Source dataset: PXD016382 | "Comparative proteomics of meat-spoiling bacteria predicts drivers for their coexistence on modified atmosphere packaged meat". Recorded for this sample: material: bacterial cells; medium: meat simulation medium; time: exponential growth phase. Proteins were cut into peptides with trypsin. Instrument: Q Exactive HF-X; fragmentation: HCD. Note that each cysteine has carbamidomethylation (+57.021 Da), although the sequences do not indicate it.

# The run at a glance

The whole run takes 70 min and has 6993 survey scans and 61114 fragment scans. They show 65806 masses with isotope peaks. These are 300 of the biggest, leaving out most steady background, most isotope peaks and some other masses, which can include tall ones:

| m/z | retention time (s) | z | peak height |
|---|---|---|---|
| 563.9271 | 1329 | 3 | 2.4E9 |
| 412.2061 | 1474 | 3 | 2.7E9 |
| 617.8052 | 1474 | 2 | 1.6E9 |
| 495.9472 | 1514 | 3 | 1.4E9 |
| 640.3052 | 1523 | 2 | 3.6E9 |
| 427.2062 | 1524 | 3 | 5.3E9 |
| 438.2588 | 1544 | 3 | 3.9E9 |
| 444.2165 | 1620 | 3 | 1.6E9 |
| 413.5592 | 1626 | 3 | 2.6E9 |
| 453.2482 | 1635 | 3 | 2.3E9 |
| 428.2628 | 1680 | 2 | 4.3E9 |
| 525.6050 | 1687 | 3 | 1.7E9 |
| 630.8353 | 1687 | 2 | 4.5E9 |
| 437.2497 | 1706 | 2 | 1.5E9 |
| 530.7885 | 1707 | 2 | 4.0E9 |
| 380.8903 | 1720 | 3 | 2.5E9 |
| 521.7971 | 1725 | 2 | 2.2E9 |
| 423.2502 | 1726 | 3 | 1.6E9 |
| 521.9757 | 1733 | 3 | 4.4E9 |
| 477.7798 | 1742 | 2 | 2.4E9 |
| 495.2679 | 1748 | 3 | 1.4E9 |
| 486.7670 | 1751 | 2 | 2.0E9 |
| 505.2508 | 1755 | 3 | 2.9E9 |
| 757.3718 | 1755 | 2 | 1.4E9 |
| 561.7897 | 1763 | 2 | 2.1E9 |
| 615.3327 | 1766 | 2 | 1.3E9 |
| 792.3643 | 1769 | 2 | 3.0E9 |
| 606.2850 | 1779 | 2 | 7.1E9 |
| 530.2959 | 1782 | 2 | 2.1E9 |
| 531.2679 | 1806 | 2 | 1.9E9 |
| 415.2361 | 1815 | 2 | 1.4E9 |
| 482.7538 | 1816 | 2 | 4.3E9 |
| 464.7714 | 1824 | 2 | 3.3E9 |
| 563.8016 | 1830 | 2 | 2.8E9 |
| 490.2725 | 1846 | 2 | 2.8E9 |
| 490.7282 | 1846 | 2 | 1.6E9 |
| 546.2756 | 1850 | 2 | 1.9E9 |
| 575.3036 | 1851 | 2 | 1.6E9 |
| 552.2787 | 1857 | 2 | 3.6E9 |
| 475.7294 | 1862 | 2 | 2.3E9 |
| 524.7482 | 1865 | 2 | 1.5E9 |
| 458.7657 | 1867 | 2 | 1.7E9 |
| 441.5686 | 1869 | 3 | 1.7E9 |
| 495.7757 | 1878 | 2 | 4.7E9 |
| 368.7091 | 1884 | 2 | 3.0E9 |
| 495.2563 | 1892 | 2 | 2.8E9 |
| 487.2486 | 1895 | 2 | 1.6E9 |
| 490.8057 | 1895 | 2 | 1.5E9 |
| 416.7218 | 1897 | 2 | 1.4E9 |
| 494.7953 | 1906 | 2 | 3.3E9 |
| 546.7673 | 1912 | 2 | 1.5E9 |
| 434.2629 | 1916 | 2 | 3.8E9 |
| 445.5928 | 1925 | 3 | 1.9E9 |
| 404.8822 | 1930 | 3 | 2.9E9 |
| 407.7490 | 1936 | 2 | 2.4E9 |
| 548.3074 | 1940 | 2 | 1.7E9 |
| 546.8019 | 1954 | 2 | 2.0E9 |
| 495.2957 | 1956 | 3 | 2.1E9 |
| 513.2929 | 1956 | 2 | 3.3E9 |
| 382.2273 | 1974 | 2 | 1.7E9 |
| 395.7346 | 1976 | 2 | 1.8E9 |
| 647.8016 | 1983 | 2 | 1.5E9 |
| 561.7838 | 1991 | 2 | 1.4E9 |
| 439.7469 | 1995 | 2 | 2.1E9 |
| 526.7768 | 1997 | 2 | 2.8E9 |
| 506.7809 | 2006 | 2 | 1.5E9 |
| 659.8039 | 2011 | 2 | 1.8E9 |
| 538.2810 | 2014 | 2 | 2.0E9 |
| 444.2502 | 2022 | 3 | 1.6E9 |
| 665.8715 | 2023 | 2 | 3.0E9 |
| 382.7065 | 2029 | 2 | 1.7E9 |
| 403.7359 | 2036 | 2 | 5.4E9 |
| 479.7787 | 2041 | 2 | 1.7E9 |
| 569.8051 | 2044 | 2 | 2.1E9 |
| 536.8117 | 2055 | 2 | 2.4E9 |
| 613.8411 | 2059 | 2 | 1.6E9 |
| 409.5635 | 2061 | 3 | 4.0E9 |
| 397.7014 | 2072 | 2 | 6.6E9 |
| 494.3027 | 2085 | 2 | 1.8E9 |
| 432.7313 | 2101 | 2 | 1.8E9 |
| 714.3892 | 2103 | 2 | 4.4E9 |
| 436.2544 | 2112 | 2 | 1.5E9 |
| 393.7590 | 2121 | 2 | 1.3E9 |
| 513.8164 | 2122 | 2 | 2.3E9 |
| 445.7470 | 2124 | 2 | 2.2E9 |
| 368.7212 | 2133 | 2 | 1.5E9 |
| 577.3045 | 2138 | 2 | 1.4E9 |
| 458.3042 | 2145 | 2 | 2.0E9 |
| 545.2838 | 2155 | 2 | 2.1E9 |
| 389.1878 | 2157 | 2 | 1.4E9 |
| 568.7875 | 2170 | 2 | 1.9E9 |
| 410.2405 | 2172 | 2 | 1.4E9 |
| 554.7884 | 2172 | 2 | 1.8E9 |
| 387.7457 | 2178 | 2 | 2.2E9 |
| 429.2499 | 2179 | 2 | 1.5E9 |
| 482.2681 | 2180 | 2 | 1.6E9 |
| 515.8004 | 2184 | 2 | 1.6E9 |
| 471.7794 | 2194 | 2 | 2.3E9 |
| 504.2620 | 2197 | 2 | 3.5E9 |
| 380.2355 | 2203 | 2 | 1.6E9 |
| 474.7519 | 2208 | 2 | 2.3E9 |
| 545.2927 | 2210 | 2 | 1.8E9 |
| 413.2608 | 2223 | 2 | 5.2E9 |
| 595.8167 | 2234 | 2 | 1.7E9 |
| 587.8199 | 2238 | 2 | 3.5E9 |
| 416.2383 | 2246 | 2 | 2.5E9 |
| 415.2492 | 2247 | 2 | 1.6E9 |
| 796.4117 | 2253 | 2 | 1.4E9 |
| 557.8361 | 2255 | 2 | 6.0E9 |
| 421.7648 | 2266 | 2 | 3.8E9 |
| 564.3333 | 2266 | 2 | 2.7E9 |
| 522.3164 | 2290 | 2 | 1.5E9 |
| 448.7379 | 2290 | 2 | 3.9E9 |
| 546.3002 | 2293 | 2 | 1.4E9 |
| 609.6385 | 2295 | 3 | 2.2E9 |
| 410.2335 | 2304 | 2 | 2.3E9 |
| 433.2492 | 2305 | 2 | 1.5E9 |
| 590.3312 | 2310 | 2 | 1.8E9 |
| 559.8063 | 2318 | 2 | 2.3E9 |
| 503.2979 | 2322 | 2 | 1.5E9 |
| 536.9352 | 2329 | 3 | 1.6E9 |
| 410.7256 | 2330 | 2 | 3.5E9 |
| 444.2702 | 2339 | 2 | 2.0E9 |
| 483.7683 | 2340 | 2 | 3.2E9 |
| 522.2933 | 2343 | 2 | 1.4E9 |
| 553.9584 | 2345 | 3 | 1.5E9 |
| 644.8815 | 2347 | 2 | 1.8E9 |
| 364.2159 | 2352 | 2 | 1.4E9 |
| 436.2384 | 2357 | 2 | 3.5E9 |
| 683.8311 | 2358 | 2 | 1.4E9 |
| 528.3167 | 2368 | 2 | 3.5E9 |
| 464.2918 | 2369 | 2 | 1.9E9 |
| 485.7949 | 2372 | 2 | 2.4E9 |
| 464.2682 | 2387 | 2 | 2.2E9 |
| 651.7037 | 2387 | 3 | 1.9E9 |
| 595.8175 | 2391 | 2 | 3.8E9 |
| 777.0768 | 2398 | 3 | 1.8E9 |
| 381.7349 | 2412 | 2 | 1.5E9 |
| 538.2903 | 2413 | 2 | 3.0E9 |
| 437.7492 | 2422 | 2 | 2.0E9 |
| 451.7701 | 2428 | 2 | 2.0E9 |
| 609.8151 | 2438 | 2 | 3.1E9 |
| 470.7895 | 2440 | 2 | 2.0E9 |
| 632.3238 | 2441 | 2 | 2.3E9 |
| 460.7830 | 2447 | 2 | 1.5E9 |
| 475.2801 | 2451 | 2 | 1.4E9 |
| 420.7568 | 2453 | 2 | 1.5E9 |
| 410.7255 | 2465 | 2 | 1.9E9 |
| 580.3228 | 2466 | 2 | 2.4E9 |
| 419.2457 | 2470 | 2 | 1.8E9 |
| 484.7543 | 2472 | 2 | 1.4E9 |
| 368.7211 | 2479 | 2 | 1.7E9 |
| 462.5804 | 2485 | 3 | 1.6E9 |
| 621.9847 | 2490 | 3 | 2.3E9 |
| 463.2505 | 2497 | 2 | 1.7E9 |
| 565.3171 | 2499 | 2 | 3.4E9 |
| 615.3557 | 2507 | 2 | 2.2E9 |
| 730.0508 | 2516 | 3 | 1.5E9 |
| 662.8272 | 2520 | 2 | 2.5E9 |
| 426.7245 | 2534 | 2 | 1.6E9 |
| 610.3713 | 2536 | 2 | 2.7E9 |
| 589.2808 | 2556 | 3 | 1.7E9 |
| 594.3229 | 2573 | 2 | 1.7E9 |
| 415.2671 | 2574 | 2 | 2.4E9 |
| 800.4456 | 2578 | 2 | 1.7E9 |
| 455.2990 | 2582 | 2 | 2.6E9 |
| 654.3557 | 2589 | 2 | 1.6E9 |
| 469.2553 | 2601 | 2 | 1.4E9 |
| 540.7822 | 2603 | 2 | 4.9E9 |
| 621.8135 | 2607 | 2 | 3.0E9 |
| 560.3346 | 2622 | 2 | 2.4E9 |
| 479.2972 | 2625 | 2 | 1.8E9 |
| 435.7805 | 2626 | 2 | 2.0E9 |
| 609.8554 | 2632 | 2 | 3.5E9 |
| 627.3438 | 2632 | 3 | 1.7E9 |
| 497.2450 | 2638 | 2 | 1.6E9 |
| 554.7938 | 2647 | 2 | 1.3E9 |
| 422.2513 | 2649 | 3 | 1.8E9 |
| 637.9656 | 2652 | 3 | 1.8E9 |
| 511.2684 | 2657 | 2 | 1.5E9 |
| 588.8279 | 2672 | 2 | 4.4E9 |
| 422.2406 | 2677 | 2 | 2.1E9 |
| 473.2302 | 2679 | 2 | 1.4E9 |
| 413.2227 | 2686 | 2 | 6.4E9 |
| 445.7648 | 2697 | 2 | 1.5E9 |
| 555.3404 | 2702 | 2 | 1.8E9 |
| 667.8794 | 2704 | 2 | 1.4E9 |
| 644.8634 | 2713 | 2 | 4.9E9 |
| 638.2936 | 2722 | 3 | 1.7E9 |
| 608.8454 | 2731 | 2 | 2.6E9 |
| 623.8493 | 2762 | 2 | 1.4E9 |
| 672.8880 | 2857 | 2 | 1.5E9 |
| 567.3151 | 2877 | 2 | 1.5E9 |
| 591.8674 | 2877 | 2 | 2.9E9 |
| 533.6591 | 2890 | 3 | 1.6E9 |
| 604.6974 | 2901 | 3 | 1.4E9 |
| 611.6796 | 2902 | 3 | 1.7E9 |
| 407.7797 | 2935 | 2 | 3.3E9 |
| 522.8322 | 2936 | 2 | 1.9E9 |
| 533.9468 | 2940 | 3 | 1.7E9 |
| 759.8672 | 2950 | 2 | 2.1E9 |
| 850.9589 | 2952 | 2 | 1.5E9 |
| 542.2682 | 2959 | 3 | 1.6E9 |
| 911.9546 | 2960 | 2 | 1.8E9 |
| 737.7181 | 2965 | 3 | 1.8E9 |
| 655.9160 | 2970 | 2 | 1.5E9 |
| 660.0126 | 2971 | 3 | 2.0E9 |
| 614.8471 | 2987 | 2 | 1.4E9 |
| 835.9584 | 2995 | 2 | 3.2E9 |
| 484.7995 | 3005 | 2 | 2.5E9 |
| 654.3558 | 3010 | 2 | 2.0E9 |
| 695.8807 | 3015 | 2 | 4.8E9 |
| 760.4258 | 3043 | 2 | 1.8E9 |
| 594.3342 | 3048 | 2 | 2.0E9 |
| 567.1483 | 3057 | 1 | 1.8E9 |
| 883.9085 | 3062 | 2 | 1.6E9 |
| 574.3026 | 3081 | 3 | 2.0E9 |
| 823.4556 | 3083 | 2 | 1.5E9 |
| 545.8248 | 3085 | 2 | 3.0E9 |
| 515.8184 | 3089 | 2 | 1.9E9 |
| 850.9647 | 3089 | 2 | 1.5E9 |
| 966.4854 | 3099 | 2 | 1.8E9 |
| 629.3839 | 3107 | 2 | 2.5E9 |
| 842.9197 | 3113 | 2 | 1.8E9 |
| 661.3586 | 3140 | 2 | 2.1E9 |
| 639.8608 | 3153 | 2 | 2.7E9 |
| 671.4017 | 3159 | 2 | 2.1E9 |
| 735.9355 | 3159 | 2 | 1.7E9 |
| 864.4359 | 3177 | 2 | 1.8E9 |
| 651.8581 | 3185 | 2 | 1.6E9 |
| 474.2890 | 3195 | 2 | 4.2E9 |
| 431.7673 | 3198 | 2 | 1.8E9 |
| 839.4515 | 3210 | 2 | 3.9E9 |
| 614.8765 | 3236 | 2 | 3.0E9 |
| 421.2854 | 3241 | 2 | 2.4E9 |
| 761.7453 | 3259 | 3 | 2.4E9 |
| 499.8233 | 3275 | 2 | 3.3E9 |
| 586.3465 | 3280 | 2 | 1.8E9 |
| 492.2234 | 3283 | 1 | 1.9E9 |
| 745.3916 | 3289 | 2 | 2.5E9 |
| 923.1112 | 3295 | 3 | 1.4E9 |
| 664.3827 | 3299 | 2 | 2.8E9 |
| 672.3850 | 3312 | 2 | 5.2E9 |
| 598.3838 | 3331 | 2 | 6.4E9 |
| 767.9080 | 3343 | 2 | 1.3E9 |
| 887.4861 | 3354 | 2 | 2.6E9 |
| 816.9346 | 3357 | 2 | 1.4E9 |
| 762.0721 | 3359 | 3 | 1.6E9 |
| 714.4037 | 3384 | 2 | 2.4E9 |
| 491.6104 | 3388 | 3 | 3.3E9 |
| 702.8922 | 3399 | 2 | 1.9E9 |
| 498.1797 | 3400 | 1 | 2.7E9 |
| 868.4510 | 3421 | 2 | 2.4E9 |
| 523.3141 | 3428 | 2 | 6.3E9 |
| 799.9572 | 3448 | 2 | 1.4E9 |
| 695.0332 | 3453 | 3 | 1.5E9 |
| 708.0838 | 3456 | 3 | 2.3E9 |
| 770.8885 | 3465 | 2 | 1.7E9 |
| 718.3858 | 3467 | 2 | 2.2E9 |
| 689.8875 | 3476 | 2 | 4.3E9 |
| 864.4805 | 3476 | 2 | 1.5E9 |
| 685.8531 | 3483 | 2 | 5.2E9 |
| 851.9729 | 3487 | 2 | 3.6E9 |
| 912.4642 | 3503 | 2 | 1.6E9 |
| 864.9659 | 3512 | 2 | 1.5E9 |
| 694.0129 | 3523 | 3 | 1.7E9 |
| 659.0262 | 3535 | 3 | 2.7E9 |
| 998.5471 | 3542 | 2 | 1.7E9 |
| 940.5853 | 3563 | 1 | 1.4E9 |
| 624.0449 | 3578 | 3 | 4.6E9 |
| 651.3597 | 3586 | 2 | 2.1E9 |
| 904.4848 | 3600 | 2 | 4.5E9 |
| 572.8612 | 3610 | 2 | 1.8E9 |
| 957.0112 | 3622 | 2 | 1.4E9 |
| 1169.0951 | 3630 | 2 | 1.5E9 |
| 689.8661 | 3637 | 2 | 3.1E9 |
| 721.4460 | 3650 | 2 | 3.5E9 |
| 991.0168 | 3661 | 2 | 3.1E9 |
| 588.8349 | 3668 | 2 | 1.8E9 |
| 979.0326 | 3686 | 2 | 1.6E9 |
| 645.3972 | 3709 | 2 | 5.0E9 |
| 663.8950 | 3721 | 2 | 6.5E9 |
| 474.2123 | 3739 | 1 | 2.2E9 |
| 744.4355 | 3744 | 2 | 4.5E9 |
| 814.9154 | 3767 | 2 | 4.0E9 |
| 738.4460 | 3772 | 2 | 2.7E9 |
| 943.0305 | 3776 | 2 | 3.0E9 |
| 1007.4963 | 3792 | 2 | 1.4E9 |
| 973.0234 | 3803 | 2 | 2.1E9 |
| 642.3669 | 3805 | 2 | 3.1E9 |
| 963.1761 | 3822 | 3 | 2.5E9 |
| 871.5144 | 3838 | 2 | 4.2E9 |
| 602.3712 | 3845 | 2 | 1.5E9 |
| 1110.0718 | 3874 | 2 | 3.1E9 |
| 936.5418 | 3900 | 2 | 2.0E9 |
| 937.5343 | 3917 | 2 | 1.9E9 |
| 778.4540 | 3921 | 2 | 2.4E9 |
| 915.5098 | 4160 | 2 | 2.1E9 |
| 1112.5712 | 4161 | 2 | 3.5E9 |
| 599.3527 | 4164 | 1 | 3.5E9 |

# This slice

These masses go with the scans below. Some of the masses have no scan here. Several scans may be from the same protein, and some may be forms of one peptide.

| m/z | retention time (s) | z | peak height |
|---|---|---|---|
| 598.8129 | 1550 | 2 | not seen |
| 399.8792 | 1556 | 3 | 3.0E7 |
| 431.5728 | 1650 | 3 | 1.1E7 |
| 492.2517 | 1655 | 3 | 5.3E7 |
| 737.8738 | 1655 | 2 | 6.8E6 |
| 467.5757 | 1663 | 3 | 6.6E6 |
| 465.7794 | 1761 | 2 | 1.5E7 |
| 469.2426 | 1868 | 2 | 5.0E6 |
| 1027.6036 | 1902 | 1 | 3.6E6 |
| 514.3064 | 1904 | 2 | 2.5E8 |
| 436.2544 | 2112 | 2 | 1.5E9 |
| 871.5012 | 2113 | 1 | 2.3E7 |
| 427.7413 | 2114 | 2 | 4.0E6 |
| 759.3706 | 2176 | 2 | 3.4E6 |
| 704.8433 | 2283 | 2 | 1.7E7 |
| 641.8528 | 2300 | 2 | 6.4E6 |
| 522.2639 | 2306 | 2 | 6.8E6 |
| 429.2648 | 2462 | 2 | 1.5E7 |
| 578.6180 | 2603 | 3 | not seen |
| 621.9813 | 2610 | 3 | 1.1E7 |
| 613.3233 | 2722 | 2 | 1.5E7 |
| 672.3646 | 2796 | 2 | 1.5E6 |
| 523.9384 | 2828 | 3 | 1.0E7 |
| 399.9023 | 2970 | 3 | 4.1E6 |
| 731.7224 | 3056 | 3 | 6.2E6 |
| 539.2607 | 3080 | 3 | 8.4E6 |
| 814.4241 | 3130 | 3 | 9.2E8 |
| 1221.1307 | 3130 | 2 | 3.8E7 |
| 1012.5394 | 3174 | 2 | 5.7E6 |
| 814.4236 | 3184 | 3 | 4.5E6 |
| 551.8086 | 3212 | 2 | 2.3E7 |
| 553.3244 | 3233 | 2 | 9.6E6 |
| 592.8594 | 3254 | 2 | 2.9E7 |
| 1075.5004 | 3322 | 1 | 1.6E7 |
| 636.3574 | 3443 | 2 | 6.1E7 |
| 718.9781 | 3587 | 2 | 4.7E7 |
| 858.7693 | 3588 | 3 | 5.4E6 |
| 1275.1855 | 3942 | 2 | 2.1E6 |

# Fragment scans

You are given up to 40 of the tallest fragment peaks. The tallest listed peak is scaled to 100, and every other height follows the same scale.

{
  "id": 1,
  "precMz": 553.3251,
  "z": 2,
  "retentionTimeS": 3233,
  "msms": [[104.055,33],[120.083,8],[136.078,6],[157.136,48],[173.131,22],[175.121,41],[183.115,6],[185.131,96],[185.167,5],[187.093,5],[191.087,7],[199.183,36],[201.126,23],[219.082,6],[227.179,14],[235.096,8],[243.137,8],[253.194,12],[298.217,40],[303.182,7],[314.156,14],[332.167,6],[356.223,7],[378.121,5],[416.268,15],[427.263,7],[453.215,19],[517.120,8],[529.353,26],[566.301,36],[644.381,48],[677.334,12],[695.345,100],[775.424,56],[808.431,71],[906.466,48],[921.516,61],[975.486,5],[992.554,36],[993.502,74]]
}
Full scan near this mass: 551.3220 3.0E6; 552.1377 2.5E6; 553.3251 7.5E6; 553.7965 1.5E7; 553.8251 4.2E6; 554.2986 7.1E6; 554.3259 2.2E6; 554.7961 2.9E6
Possible sequences:
1. IALIELYDR 99%
Fragment ions:
y1 175.121
y3 453.215
y4 566.301
y5 695.345
y6 808.431
y7 921.516
y8 992.554
b2 185.131
b3 298.217
y5-18 677.334
a2 157.136
LI-28 internal 199.183
LI internal 227.179
IE internal 243.137
LIE internal 356.223
ALIE internal 427.263
immonium Y 136.078
Apparently also in the isolation window: ISMMDIIQR (2+), giving b2 201.126, y2 303.182, b3 332.167, y3 416.268, y4 529.353, y5 644.381, y6 775.424, y7 906.466, y8 993.502

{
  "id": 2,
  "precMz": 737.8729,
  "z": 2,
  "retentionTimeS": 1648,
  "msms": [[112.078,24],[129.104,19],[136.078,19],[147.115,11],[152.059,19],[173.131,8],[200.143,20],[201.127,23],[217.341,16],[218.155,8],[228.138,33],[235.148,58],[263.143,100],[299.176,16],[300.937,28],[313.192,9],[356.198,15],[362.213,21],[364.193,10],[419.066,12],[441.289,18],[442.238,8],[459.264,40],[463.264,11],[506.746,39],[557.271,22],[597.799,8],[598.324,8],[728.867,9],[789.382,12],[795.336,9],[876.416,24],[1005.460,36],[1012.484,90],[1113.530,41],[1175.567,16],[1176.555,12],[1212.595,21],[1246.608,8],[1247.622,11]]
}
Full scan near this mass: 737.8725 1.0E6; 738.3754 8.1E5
Possible sequences:
1. VYVTPTETNHDAK 90%
Fragment ions:
y1 147.115
y2 218.155
y9 1012.484
y9(2+) 506.746
y10 1113.530
y10(2+) 557.271
y11 1212.595
b2 263.143
b3 362.213
b4 463.264
y1-18 129.104
y2-18 200.143
y2-17 201.127
y11-18(2+) 597.799
a2 235.148
p-18(2+) 728.867
YVT internal 364.193
immonium Y 136.078

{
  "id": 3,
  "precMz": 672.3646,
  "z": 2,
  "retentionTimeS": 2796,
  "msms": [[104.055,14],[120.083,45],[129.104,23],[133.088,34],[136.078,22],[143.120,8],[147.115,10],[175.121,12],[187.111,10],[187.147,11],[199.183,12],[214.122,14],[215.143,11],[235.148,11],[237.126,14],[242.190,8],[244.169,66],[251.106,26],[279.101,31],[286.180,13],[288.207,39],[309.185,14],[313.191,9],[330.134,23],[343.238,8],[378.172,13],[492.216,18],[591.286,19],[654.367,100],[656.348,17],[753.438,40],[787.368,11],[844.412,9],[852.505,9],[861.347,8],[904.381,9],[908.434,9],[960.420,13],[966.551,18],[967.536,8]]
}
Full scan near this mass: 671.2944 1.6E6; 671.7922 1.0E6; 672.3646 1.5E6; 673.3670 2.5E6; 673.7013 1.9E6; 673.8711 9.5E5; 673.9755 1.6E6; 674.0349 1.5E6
Possible sequences:
1. DYVNVVPPGDIR 99%
Fragment ions:
y1 175.121
y2 288.207
y6 654.367
y7 753.438
y8 852.505
y9 966.551
b2 279.101
b3 378.172
b4 492.216
b5 591.286
a2 251.106
VN internal 214.122
VNV internal 313.191
immonium Y 136.078

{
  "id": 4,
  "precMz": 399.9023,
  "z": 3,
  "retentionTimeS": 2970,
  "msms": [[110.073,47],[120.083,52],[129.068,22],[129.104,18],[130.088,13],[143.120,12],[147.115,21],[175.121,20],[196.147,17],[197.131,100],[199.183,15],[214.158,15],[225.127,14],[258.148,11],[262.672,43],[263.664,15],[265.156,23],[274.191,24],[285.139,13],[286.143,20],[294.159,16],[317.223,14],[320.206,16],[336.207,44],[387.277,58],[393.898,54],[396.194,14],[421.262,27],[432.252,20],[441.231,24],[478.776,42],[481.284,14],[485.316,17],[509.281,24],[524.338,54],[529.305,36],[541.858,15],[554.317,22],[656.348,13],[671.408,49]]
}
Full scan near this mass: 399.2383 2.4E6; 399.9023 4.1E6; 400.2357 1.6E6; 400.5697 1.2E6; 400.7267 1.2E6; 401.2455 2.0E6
Possible sequences:
1. QIDGIFHIVR 99%
Fragment ions:
y1 175.121
y2 274.191
y3 387.277
y4 524.338
y4(2+) 262.672
y5 671.408
y5(2+) 336.207
y7(2+) 421.262
y8(2+) 478.776
b2-17 225.127
b4-18 396.194
b5-18 509.281
b6-18 656.348
a2 214.158
p-18(3+) 393.898
FH internal 285.139
IDG internal 286.143
immonium H 110.073
immonium F 120.083

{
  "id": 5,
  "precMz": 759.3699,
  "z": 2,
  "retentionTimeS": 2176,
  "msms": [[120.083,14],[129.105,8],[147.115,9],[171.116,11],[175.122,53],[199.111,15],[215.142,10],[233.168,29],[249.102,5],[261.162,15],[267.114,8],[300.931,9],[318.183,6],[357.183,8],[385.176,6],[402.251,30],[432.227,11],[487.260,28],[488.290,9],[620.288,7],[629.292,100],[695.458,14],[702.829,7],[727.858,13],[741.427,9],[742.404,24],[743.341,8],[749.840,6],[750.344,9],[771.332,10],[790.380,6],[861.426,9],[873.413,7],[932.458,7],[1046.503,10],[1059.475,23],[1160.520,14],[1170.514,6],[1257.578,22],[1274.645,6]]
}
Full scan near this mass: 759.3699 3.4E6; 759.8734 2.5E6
Possible sequences:
1. LFPTGEEEQPNEK 99%
Fragment ions:
y1 147.115
y4 487.260
y7 873.413
y9 1059.475
y10 1160.520
y11 1257.578
y11(2+) 629.292
y12(2+) 702.829
b2 261.162
y1-18 129.105
y11-18(2+) 620.288
a2 233.168
PT-28 internal 171.116
PT internal 199.111
PTGE internal 385.176
immonium F 120.083

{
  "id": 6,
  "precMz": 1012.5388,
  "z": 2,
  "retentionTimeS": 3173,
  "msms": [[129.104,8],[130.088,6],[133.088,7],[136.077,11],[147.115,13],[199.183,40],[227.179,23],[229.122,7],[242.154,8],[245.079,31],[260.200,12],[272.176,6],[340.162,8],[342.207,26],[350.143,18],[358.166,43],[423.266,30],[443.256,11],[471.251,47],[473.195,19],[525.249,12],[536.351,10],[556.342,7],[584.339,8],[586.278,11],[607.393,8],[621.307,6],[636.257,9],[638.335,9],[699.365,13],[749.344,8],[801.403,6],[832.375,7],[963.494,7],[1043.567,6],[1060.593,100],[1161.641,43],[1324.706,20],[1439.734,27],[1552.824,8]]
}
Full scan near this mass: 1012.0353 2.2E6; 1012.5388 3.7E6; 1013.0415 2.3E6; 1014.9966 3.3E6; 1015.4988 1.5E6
Possible sequences:
1. IIDELDYTPNQNAIYLK selected as M+1 99%
Fragment ions:
y1 147.115
y2 260.200
y3 423.266
y4 536.351
y5 607.393
y9 1060.593
y10 1161.641
y11 1324.706
y12 1439.734
y13 1552.824
b2 227.179
b3 342.207
b4 471.251
b5 584.339
b6 699.365
y1-18 129.104
y1-17 130.088
y9-17 1043.567
a2 199.183
a4 443.256
a5 556.342
ID internal 229.122
DE internal 245.079
IDE internal 358.166
DELD internal 473.195
PNQNA internal 525.249
PNQNAI internal 638.335
immonium Y 136.077

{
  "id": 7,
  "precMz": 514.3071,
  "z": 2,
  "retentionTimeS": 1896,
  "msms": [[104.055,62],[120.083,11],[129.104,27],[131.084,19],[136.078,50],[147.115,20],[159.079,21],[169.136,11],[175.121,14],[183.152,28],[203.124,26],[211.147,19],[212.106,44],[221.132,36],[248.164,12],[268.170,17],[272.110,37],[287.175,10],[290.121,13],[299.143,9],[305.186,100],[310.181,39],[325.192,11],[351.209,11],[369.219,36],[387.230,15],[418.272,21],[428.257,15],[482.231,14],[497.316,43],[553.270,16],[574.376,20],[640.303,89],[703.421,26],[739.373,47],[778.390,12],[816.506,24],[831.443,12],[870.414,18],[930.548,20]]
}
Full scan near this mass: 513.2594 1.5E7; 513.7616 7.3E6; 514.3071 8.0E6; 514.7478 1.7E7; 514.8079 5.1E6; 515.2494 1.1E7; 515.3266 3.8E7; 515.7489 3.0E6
Possible sequences:
1. PNIESAIKR 90%
Fragment ions:
y1 175.121
y5 574.376
y6 703.421
y7 816.506
y8 930.548
b2 212.106
b3 325.192
Apparently also in the isolation window: ASMVSAGDYK (2+), giving y1 147.115, b2 159.079, b3 290.121, y2 310.181, y4 482.231, y5 553.270, y6 640.303, y7 739.373, y8 870.414

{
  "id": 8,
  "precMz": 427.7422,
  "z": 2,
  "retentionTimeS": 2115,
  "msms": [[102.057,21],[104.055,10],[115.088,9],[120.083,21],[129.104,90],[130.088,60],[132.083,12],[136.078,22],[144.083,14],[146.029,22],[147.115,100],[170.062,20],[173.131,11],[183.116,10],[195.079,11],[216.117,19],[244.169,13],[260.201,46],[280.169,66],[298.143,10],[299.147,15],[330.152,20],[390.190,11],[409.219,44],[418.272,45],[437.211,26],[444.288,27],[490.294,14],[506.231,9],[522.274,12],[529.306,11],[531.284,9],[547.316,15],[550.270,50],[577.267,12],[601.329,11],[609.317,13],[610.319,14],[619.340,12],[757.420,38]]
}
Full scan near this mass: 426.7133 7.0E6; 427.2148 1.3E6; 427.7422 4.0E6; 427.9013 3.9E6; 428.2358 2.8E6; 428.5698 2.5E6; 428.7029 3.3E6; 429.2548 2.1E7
Possible sequences:
1. PN(-17.03)IESAIK 75%
Fragment ions:
y1 147.115
y2 260.201
y4 418.272
y5 547.316
y7 757.420
b2 195.079
b4 437.211
y1-18 129.104
y1-17 130.088
y5-18 529.306
b5-18 506.231
b6-18 577.267
a3 280.169
immonium E 102.057

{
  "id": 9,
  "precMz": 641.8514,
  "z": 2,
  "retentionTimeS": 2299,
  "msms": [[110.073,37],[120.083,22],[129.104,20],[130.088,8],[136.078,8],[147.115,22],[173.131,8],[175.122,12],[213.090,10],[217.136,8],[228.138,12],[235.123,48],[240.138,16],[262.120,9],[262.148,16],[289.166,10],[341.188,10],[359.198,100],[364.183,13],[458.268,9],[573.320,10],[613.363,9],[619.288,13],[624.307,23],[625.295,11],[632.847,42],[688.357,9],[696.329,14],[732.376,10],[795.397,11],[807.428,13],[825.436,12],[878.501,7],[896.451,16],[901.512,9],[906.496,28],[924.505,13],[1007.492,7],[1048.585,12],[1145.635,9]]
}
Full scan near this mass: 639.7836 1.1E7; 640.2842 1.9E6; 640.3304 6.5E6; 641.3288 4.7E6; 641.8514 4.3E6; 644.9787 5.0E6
Possible sequences:
1. HPFTTAGIVPDK 99%
Fragment ions:
y1 147.115
y3 359.198
y4 458.268
y9 901.512
y10 1048.585
y11 1145.635
y11(2+) 573.320
b2 235.123
b8 825.436
b9 924.505
y1-18 129.104
y1-17 130.088
y3-18 341.188
b3-18 364.183
b8-18 807.428
b9-18 906.496
p-18(2+) 632.847
PD internal 213.090
immonium H 110.073
immonium F 120.083

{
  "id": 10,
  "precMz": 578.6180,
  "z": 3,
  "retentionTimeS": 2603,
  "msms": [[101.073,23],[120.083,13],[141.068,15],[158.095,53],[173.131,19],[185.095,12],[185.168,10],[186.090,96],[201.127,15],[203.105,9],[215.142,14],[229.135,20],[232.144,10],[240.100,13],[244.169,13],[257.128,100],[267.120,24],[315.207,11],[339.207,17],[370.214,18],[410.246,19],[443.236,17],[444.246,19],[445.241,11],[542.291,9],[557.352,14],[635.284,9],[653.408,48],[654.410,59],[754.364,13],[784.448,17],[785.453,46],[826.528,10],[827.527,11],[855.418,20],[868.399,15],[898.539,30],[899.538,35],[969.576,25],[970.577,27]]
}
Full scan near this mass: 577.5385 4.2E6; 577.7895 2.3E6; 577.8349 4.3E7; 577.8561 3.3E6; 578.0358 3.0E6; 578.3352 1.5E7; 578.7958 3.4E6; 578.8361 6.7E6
Possible sequences:
1. LDDIIYDLHSSNDGR selected as M+1 20%
2. LEDIVYDLHSSNDGR selected as M+1 10%
Fragment ions (best match):
y2 232.144
y6 635.284
y1-17 158.095
y8-17 868.399
a2 201.127

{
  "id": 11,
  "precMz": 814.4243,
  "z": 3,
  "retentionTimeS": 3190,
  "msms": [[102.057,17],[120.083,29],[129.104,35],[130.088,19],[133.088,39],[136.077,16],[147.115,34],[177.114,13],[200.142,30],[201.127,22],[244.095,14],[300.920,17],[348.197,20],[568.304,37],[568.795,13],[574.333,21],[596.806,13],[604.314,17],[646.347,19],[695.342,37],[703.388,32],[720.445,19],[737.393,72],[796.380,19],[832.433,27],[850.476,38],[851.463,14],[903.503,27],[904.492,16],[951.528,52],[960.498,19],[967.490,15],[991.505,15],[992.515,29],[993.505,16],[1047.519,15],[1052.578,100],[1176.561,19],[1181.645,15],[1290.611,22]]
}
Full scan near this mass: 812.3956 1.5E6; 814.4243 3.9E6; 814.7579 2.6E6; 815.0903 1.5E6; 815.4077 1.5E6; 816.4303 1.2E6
Possible sequences:
1. KFEQAVEAGSENVTTLYNEAIK 99%
Fragment ions:
y1 147.115
y5 574.333
y6 737.393
y7 850.476
y8 951.528
y9 1052.578
b5 604.314
b6 703.388
b7 832.433
b9 960.498
b10 1047.519
b11 1176.561
b12 1290.611
b13(2+) 695.342
b15(2+) 796.380
b18(2+) 991.505
y1-18 129.104
y1-17 130.088
VT internal 201.127
EN internal 244.095
immonium E 102.057
immonium F 120.083
immonium Y 136.077

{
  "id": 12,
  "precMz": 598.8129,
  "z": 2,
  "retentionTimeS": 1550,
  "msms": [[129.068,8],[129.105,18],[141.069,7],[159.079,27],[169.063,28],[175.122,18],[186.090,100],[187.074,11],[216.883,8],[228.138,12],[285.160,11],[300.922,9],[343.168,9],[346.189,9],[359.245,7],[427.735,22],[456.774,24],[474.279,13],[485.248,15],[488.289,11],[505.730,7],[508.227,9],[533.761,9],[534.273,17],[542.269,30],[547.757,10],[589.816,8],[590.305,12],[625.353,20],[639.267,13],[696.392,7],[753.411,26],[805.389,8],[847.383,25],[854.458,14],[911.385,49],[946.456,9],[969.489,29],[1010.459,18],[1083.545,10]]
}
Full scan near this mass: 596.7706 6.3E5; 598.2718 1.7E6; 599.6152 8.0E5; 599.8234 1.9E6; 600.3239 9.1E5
Possible sequences:
1. INDTGAHEIAR 99%
Fragment ions:
y1 175.122
y3 359.245
y4 488.289
y5 625.353
y6 696.392
y7 753.411
y8 854.458
y8(2+) 427.735
y9 969.489
y9(2+) 485.248
y10(2+) 542.269
b2 228.138
b3 343.168
y10-17(2+) 533.761
p-17(2+) 590.305
Apparently also in the isolation window: GQVGSQMGM(+15.99)ER (2+), giving b2 186.090, b3 285.160, y4 508.227, y5 639.267, y8 911.385, y9 1010.459

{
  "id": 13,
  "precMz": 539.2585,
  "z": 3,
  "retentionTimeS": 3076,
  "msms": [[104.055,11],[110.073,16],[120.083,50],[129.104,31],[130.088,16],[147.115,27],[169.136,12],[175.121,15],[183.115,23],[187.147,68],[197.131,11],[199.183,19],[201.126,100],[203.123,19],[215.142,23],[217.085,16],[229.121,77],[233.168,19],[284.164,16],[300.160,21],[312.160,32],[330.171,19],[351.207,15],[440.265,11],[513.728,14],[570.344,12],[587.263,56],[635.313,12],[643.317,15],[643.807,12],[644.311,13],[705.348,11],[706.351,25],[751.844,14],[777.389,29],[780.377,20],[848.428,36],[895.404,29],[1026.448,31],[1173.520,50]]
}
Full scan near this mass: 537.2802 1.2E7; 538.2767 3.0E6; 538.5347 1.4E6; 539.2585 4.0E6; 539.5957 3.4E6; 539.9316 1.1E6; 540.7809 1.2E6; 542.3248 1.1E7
Possible sequences:
1. IDTIFMDHYEGFK 90%
Fragment ions:
y1 147.115
y3 351.207
y5 643.317
y6 780.377
y7 895.404
y8 1026.448
y8(2+) 513.728
y9 1173.520
y9(2+) 587.263
y10(2+) 643.807
y12(2+) 751.844
b2 229.121
b3 330.171
y1-18 129.104
y1-17 130.088
b3-18 312.160
a2 201.126
TI-28 internal 187.147
TI-18 internal 197.131
TI internal 215.142
DT internal 217.085
immonium M 104.055
immonium H 110.073
immonium F 120.083
y10(2+) M+1 644.311

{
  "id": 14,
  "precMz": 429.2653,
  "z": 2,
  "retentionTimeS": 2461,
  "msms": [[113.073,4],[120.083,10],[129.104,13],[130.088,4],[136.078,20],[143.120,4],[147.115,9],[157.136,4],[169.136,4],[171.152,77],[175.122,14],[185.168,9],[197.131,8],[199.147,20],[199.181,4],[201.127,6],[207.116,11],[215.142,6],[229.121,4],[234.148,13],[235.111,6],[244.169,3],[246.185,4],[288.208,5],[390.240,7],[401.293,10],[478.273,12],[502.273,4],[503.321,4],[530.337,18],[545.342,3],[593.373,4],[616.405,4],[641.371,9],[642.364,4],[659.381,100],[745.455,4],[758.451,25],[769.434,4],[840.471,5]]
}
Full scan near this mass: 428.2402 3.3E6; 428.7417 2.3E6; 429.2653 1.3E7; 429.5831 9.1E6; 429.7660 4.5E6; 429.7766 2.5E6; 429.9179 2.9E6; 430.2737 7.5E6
Possible sequences:
1. VVEELLR 99%
Fragment ions:
y1 175.122
y2 288.208
y3 401.293
y4 530.337
y5 659.381
y6 758.451
b2 199.147
y5-18 641.371
a2 171.152
VE-28 internal 201.127
VE internal 229.121

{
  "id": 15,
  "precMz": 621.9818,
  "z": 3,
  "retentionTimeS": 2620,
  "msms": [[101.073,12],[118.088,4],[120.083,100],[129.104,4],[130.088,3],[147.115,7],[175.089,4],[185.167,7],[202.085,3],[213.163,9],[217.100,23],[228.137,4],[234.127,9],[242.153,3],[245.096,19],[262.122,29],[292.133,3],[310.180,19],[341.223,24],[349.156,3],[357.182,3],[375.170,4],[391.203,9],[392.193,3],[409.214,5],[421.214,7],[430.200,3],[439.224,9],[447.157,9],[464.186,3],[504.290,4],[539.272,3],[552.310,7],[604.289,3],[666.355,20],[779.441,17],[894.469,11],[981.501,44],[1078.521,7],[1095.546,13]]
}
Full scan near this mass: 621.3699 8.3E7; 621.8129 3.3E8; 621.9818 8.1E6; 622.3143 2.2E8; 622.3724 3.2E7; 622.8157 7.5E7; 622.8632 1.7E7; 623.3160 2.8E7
Possible sequences: no peptide assigned

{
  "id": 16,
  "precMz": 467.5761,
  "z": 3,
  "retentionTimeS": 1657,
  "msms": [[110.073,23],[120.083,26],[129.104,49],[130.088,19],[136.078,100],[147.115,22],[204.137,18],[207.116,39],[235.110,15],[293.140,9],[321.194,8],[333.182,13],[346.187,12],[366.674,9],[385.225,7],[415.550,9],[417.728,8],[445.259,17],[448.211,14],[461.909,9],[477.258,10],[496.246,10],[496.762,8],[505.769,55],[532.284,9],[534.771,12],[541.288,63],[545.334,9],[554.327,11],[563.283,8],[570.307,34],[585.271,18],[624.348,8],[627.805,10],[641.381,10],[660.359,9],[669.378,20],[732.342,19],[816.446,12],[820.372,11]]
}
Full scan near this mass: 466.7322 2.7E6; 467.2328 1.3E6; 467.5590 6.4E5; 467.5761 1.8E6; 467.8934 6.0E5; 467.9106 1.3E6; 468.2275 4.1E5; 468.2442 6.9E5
Possible sequences:
1. LRDQGVFHDGEK 99%
Fragment ions:
y1 147.115
y3 333.182
y4 448.211
y5 585.271
y5(2+) 293.140
y6 732.342
y6(2+) 366.674
b3 385.225
b5 570.307
b6 669.378
b7 816.446
b8(2+) 477.258
b9(2+) 534.771
b10(2+) 563.283
b11(2+) 627.805
y1-18 129.104
y1-17 130.088
a6 641.381
immonium H 110.073
immonium F 120.083

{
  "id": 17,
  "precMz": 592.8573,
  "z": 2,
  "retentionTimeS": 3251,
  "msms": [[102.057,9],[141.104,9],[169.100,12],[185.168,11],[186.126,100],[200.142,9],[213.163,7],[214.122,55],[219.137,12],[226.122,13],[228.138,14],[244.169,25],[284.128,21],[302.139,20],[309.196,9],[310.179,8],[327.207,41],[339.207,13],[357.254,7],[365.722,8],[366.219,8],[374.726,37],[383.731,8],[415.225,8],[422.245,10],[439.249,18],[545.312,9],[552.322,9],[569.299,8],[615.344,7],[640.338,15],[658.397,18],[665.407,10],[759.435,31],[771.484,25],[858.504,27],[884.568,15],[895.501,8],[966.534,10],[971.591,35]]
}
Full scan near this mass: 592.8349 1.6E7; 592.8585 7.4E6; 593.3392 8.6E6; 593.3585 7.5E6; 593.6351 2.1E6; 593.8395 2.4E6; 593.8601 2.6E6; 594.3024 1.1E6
Possible sequences:
1. NVLVSLSDLPK 99%
Fragment ions:
y2 244.169
y3 357.254
y7 759.435
y8 858.504
y9 971.591
b2 214.122
b3 327.207
b3-18 309.196
b3-17 310.179
a2 186.126
VL-28 internal 185.168
VL internal 213.163
Apparently also in the isolation window: QVVPQLTEALS (2+), giving y2 219.137, b2 228.138, b5 552.322, b6 665.407, b8 895.501, b9 966.534

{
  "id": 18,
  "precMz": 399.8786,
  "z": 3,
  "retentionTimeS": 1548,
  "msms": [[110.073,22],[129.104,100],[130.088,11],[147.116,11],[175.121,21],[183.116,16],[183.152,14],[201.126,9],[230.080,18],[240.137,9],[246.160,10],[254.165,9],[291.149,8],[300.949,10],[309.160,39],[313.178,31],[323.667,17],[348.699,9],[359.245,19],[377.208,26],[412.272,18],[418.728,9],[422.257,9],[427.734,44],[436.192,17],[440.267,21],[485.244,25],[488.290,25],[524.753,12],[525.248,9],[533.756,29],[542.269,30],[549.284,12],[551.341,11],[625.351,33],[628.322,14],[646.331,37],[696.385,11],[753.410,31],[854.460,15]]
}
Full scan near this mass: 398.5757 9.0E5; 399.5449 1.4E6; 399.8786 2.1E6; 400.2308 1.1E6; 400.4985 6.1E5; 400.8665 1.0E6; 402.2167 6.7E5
Possible sequences:
1. INDTGAHEIAR selected as M+1 99%
Fragment ions:
y1 175.121
y2 246.160
y3 359.245
y4 488.290
y5 625.351
y5(2+) 313.178
y6 696.385
y6(2+) 348.699
y7 753.410
y7(2+) 377.208
y8 854.460
y8(2+) 427.734
y9(2+) 485.244
y10(2+) 542.269
y8-18(2+) 418.728
y10-17(2+) 533.756
ND internal 230.080
immonium H 110.073

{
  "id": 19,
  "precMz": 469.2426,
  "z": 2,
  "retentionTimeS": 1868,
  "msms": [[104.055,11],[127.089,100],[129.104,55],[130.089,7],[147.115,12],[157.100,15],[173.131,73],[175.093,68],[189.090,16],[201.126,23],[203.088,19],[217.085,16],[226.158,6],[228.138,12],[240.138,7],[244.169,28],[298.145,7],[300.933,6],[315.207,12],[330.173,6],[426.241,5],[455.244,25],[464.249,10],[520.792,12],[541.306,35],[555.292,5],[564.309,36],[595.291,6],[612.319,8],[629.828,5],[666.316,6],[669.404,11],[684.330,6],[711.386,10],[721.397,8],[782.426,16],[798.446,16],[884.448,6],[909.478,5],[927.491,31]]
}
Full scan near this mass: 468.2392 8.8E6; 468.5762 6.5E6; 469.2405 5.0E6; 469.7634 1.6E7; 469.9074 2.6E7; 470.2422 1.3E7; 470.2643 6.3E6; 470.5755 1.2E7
Possible sequences:
1. SEVEAFQK 90%
Fragment ions:
y1 147.115
y6 721.397
b2 217.085
y1-17 130.089
b3-18 298.145
a2 189.090

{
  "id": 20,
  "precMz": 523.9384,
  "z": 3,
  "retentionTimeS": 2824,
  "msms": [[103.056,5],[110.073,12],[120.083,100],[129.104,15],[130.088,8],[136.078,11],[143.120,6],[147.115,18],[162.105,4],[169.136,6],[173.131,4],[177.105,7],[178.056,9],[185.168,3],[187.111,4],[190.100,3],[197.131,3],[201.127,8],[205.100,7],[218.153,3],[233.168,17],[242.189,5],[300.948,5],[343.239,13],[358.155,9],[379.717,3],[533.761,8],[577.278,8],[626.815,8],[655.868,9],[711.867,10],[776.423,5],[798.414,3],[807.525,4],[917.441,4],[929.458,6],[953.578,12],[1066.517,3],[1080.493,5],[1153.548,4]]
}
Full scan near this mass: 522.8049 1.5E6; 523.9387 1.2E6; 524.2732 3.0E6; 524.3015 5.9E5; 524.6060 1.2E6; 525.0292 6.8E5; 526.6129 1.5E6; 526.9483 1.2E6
Possible sequences:
1. FGIVSHMEYYPVK 99%
Fragment ions:
y1 147.115
y3 343.239
y6 798.414
y7 929.458
y8 1066.517
y8(2+) 533.761
y9 1153.548
y9(2+) 577.278
y10(2+) 626.815
y12(2+) 711.867
b2 205.100
y1-18 129.104
y1-17 130.088
a2 177.105
PV-28 internal 169.136
VS internal 187.111
PV internal 197.131
immonium H 110.073
immonium F 120.083
immonium Y 136.078

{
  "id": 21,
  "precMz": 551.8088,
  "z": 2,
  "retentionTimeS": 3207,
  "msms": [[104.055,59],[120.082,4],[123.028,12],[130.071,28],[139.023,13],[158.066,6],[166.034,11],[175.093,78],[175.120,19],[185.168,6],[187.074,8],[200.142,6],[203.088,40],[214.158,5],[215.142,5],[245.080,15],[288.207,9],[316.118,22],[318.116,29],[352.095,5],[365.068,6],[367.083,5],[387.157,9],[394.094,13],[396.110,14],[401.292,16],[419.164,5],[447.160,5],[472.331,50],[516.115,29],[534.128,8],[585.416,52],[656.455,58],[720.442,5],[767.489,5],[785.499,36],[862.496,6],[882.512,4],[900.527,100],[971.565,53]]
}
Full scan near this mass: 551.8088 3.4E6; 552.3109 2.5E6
Possible sequences:
1. MADEALALLR 99%
Fragment ions:
y1 175.120
y2 288.207
y3 401.292
y4 472.331
y5 585.416
y6 656.455
y7 785.499
y8 900.527
y9 971.565
b2 203.088
b3 318.116
b4 447.160
y7-18 767.489
y8-18 882.512
a2 175.093
a4 419.164
AD internal 187.074
DE internal 245.080
ADE internal 316.118
ADEA internal 387.157
immonium M 104.055

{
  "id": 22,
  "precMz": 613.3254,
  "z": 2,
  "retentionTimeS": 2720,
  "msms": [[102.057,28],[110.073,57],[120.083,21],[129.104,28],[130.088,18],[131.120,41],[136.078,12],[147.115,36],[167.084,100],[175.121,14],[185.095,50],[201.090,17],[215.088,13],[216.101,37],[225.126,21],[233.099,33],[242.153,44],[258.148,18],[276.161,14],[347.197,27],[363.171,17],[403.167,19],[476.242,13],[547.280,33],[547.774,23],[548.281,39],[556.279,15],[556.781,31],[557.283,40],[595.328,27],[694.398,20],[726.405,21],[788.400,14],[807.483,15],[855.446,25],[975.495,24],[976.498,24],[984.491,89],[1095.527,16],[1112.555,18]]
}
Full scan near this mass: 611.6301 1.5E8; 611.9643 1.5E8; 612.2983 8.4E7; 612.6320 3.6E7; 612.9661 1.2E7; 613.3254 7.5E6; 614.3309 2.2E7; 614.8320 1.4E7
Possible sequences:
1. LQEEIFQYR 99%
Fragment ions:
y1 175.121
y5 726.405
y6 855.446
y7 984.491
y8 1112.555
y8(2+) 556.781
b2 242.153
y8-17 1095.527
y8-18(2+) 547.774
b2-17 225.126
immonium E 102.057
immonium F 120.083
immonium Y 136.078
y8(2+) M+1 557.283

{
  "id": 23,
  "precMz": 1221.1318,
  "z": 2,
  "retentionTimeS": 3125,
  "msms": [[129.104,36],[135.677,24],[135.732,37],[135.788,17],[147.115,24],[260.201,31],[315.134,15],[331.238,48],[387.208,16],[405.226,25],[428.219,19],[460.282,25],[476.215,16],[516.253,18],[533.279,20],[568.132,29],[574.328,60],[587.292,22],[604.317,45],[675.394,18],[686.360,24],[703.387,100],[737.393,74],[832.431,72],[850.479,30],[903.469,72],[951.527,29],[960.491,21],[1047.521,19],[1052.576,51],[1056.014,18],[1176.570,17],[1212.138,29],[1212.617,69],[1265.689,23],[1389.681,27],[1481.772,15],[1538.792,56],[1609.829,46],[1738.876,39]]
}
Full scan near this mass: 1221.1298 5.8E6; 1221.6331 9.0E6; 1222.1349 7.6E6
The same neutral mass as scan 11, at another charge. Shared peaks include scan 11's b10, b11, y1, y5, y6, y7, y8 and y9.
Possible sequences:
1. KFEQAVEAGSENVTTLYNEAIK 99%
Fragment ions:
y1 147.115
y2 260.201
y3 331.238
y4 460.282
y5 574.328
y6 737.393
y7 850.479
y8 951.527
y9 1052.576
y11 1265.689
y13 1481.772
y14 1538.792
y15 1609.829
y16 1738.876
b4 533.279
b5 604.317
b6 703.387
b7 832.431
b8 903.469
b9 960.491
b10 1047.521
b11 1176.570
b13 1389.681
b19(2+) 1056.014
y1-18 129.104
b3-18 387.208
b4-17 516.253
b5-17 587.292
b6-17 686.360
a6 675.394
p-17(2+) 1212.617
NEA internal 315.134
EQAV internal 428.219

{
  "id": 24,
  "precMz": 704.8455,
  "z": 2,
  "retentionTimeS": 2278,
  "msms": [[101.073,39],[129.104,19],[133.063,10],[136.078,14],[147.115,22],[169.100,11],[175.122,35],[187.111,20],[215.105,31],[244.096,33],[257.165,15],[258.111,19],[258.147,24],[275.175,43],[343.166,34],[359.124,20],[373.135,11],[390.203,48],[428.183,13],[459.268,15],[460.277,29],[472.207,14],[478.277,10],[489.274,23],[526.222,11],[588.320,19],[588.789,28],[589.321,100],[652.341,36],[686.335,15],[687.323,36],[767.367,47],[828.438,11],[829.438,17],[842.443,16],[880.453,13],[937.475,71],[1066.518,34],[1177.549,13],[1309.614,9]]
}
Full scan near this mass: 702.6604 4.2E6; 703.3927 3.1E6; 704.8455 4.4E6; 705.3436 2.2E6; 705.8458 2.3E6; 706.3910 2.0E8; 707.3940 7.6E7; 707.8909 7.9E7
Possible sequences:
1. VDQEGLDYVDQK 99%
Fragment ions:
y1 147.115
y2 275.175
y3 390.203
y4 489.274
y5 652.341
y6 767.367
y7 880.453
y8 937.475
y9 1066.518
y11 1309.614
b2 215.105
b3 343.166
b4 472.207
y1-18 129.104
y2-18 257.165
y2-17 258.147
y10-17 1177.549
y10-18(2+) 588.789
a2 187.111
DQ internal 244.096
QE internal 258.111
immonium Q 101.073
immonium Y 136.078

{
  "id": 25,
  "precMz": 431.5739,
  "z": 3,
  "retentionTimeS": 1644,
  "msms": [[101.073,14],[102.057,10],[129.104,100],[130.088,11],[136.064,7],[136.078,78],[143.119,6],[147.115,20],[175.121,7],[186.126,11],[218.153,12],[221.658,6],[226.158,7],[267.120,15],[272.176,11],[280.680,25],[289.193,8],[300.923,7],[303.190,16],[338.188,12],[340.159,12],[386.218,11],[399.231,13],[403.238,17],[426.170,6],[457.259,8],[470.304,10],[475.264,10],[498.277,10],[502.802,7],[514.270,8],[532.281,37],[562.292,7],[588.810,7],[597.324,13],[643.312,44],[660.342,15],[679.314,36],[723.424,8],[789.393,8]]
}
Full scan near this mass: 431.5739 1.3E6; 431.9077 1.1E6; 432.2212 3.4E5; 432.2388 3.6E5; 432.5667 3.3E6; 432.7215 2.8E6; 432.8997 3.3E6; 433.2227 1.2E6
Possible sequences: unassigned

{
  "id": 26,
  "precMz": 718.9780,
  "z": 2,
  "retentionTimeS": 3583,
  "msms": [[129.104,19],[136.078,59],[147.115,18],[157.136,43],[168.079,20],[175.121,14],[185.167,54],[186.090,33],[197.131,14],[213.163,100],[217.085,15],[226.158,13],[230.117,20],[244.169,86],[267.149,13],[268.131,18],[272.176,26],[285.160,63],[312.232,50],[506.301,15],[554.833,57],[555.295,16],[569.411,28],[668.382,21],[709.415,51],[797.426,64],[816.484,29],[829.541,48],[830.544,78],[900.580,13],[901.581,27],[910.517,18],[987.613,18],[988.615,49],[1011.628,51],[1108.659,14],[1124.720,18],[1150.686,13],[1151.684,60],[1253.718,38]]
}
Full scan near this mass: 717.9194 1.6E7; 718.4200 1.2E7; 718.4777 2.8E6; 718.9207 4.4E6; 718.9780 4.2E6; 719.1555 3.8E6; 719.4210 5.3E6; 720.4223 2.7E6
Possible sequences:
1. IVVLGGGTGLPVILK selected as M+1 90%
Fragment ions:
y1 147.115
y5 569.411
y11 1011.628
y12 1124.720
b2 213.163
b3 312.232
y1-18 129.104
a2 185.167
LGGG internal 285.160

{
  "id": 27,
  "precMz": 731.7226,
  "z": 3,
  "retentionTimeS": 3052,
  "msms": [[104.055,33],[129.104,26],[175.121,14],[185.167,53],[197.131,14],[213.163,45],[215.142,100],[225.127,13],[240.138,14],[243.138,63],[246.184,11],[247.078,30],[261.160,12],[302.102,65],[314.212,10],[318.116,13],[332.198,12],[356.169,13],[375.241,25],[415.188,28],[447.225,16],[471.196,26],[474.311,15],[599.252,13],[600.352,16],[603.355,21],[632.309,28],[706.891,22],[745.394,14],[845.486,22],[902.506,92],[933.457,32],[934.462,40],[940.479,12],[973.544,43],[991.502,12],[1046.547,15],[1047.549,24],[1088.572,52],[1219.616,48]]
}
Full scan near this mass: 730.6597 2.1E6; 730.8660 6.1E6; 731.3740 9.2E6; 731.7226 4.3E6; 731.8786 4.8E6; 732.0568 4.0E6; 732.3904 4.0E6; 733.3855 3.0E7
Possible sequences: no confident match

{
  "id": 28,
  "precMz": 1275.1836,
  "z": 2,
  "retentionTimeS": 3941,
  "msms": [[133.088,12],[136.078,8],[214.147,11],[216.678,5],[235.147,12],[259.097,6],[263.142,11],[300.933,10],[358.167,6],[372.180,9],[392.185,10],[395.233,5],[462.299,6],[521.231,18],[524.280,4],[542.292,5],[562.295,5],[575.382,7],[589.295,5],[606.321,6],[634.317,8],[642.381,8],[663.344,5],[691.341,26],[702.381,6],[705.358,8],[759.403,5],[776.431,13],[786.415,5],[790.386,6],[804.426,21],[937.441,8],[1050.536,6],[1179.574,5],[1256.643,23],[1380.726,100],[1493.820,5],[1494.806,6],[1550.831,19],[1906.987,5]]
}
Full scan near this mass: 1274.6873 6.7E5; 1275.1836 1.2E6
Possible sequences: unidentified

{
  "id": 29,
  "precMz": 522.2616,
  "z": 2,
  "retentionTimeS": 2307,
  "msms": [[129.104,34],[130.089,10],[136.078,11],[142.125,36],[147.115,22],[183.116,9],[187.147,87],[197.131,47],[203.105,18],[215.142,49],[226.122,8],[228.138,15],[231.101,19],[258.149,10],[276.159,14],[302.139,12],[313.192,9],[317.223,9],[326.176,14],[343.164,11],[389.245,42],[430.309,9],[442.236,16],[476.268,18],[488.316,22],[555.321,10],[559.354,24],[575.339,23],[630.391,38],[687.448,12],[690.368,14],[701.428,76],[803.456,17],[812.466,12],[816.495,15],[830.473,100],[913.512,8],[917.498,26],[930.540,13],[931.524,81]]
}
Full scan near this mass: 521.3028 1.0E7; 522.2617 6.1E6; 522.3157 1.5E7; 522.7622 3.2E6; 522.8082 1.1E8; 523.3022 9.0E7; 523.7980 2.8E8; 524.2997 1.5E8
Possible sequences:
1. QLDYDYVK 55%
Fragment ions:
y1 147.115
y1-17 130.089
immonium Y 136.078

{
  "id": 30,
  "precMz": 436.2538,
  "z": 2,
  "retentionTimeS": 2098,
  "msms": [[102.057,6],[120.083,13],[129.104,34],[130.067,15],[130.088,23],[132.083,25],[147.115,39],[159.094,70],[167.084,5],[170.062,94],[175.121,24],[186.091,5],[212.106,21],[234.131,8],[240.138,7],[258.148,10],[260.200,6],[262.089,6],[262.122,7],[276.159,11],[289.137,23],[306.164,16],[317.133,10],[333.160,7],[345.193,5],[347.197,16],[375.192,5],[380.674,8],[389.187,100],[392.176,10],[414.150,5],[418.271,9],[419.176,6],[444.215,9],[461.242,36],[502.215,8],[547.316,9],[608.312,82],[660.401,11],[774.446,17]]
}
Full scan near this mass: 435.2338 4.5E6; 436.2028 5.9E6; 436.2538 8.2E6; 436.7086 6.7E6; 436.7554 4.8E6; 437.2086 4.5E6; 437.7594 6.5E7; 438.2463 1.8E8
Relative to scan 7, the neutral mass is about 156.11 Da lighter. Recurring here: that scan's b2. Shifted by that mass: that scan's y5 to 418.271 (y4 here), y6 to 547.316 (y5 here), y7 to 660.401 (y6 here), y8 to 774.446 (y7 here).
Possible sequences:
1. PNIESAIK 99%
Fragment ions:
y1 147.115
y2 260.200
y4 418.271
y5 547.316
y6 660.401
y7 774.446
b2 212.106
y1-18 129.104
y1-17 130.088
immonium E 102.057

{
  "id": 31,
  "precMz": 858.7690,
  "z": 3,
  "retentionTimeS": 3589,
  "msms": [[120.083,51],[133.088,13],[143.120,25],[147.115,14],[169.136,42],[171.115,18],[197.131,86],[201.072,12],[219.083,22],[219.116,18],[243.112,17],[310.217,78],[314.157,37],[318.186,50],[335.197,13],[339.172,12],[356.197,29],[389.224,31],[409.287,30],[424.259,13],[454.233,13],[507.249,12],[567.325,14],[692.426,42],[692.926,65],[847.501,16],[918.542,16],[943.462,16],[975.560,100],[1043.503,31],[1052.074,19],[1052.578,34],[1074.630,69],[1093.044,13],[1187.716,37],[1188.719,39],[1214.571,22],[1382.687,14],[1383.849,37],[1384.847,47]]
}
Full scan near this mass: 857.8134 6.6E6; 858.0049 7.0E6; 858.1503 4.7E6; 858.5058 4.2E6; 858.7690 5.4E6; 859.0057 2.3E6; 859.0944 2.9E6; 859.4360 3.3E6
Possible sequences:
1. GIFAVAEFQNNPHFAYFLGDTSK selected as M+1 90%
Fragment ions:
y1 147.115
y3 335.197
y5 507.249
y12 1382.687
y16(2+) 943.462
y18(2+) 1043.503
y19(2+) 1093.044
b2 171.115
b3 318.186
b4 389.224
a2 143.120
immonium F 120.083

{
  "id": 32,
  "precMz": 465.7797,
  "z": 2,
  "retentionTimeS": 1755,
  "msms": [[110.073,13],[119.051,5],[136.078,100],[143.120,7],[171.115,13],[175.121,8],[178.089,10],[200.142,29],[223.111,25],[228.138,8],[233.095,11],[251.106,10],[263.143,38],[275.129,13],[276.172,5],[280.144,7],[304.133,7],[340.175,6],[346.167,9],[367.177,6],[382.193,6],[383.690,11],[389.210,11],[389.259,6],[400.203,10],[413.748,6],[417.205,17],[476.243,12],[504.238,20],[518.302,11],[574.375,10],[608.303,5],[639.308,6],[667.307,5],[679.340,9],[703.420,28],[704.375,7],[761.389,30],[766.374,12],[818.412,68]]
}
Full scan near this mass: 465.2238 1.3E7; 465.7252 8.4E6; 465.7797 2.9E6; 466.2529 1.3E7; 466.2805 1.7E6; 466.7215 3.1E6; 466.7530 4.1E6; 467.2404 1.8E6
Possible sequences:
1. NIESAIKR 35%
Fragment ions:
y1 175.121
y5 574.375
y6 703.420
b2 228.138
a2 200.142

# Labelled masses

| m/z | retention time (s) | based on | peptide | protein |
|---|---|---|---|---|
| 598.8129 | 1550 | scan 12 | INDTGAHEIAR | ruvB |
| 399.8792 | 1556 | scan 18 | INDTGAHEIAR selected as M+1 | ruvB |
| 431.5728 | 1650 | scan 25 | unknown | - |
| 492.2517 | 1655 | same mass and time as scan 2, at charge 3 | VYVTPTETNHDAK | Putative gluconeogenesis factor (A0A5F0MHS6) |
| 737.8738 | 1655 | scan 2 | VYVTPTETNHDAK | Putative gluconeogenesis factor (A0A5F0MHS6) |
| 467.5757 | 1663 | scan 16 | LRDQGVFHDGEK | Putative gluconeogenesis factor (A0A5F0MHS6) |
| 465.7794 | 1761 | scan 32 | NIESAIKR (only a guess) | rpsT, if the peptide is right |
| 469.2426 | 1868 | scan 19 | SEVEAFQK | LacI family transcriptional regulator (A0A2R7ZZ51) |
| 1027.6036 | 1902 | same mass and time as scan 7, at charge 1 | PNIESAIKR | rpsT |
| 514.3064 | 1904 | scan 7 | PNIESAIKR | rpsT |
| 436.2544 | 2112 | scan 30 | PNIESAIK | rpsT |
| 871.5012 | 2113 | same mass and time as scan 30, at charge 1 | PNIESAIK | rpsT |
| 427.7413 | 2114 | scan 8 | PN(-17.03)IESAIK (uncertain) | rpsT, if the peptide is right |
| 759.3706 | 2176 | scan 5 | LFPTGEEEQPNEK | Beta-glucosidase (A0A4R9CJ32) |
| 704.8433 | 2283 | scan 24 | VDQEGLDYVDQK | ruvB |
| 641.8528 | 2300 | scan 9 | HPFTTAGIVPDK | Beta-glucosidase (A0A4R9CJ32) |
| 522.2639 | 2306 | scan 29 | QLDYDYVK (uncertain) | 3-oxoacyl-ACP reductase (A0A7Z8D0P8), if the peptide is right |
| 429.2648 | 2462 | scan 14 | VVEELLR | Putative gluconeogenesis factor (A0A5F0MHS6) |
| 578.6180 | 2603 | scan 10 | LDDIIYDLHSSNDGR selected as M+1 (only a guess) | - |
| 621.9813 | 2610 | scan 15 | unknown | - |
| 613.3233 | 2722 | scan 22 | LQEEIFQYR | Putative gluconeogenesis factor (A0A5F0MHS6) |
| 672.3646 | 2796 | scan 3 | DYVNVVPPGDIR | Putative gluconeogenesis factor (A0A5F0MHS6) |
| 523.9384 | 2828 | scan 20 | FGIVSHMEYYPVK | ruvB |
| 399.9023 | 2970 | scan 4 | QIDGIFHIVR | LacI family transcriptional regulator (A0A2R7ZZ51) |
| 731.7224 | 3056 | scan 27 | unknown | - |
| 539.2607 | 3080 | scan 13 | IDTIFMDHYEGFK | LacI family transcriptional regulator (A0A2R7ZZ51) |
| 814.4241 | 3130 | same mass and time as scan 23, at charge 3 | KFEQAVEAGSENVTTLYNEAIK | rpsT |
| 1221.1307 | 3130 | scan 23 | KFEQAVEAGSENVTTLYNEAIK | rpsT |
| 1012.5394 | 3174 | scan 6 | IIDELDYTPNQNAIYLK selected as M+1 | LacI family transcriptional regulator (A0A2R7ZZ51) |
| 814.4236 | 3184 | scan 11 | KFEQAVEAGSENVTTLYNEAIK | rpsT |
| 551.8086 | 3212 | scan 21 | MADEALALLR | ruvB |
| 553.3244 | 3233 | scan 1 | IALIELYDR | Beta-glucosidase (A0A4R9CJ32) |
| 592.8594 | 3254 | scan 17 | NVLVSLSDLPK | Putative gluconeogenesis factor (A0A5F0MHS6) |
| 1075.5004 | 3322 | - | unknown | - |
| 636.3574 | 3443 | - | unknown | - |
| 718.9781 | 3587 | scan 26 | IVVLGGGTGLPVILK selected as M+1 | Putative gluconeogenesis factor (A0A5F0MHS6) |
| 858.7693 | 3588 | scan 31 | GIFAVAEFQNNPHFAYFLGDTSK selected as M+1 | 3-oxoacyl-ACP reductase (A0A7Z8D0P8) |
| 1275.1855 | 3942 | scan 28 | unknown | - |

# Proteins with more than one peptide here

- Scans 1, 5 and 9: 3 peptides of Beta-glucosidase (CKN69_04220, A0A4R9CJ32). These scans cover residues 109-121, 199-210 and 369-377 of its 488 residues.
- Scans 2, 3, 14, 16, 17, 22 and 26: 7 peptides of Putative gluconeogenesis factor (CKN69_00490, A0A5F0MHS6). These scans cover residues 12-26, 53-84, 165-177 and 306-324 of its 331 residues.
- Scans 4, 6, 13 and 19: 4 peptides of LacI family transcriptional regulator (CKN69_08425, A0A2R7ZZ51). These scans cover residues 39-55, 102-109, 114-123 and 150-162 of its 322 residues.
- Scans 7, 11, 23 and 30: 3 peptides of Small ribosomal subunit protein bS20 (rpsT, A0A2R8A1F8). These scans cover residues 2-10 and 34-55 of its 84 residues. Scans 8 and 32 may belong here too.
- Scans 12, 18, 20, 21 and 24: 4 peptides of Holliday junction branch migration complex subunit RuvB (ruvB, A0A2R8A1F0). These scans cover residues 176-188, 205-215 and 247-268 of its 338 residues.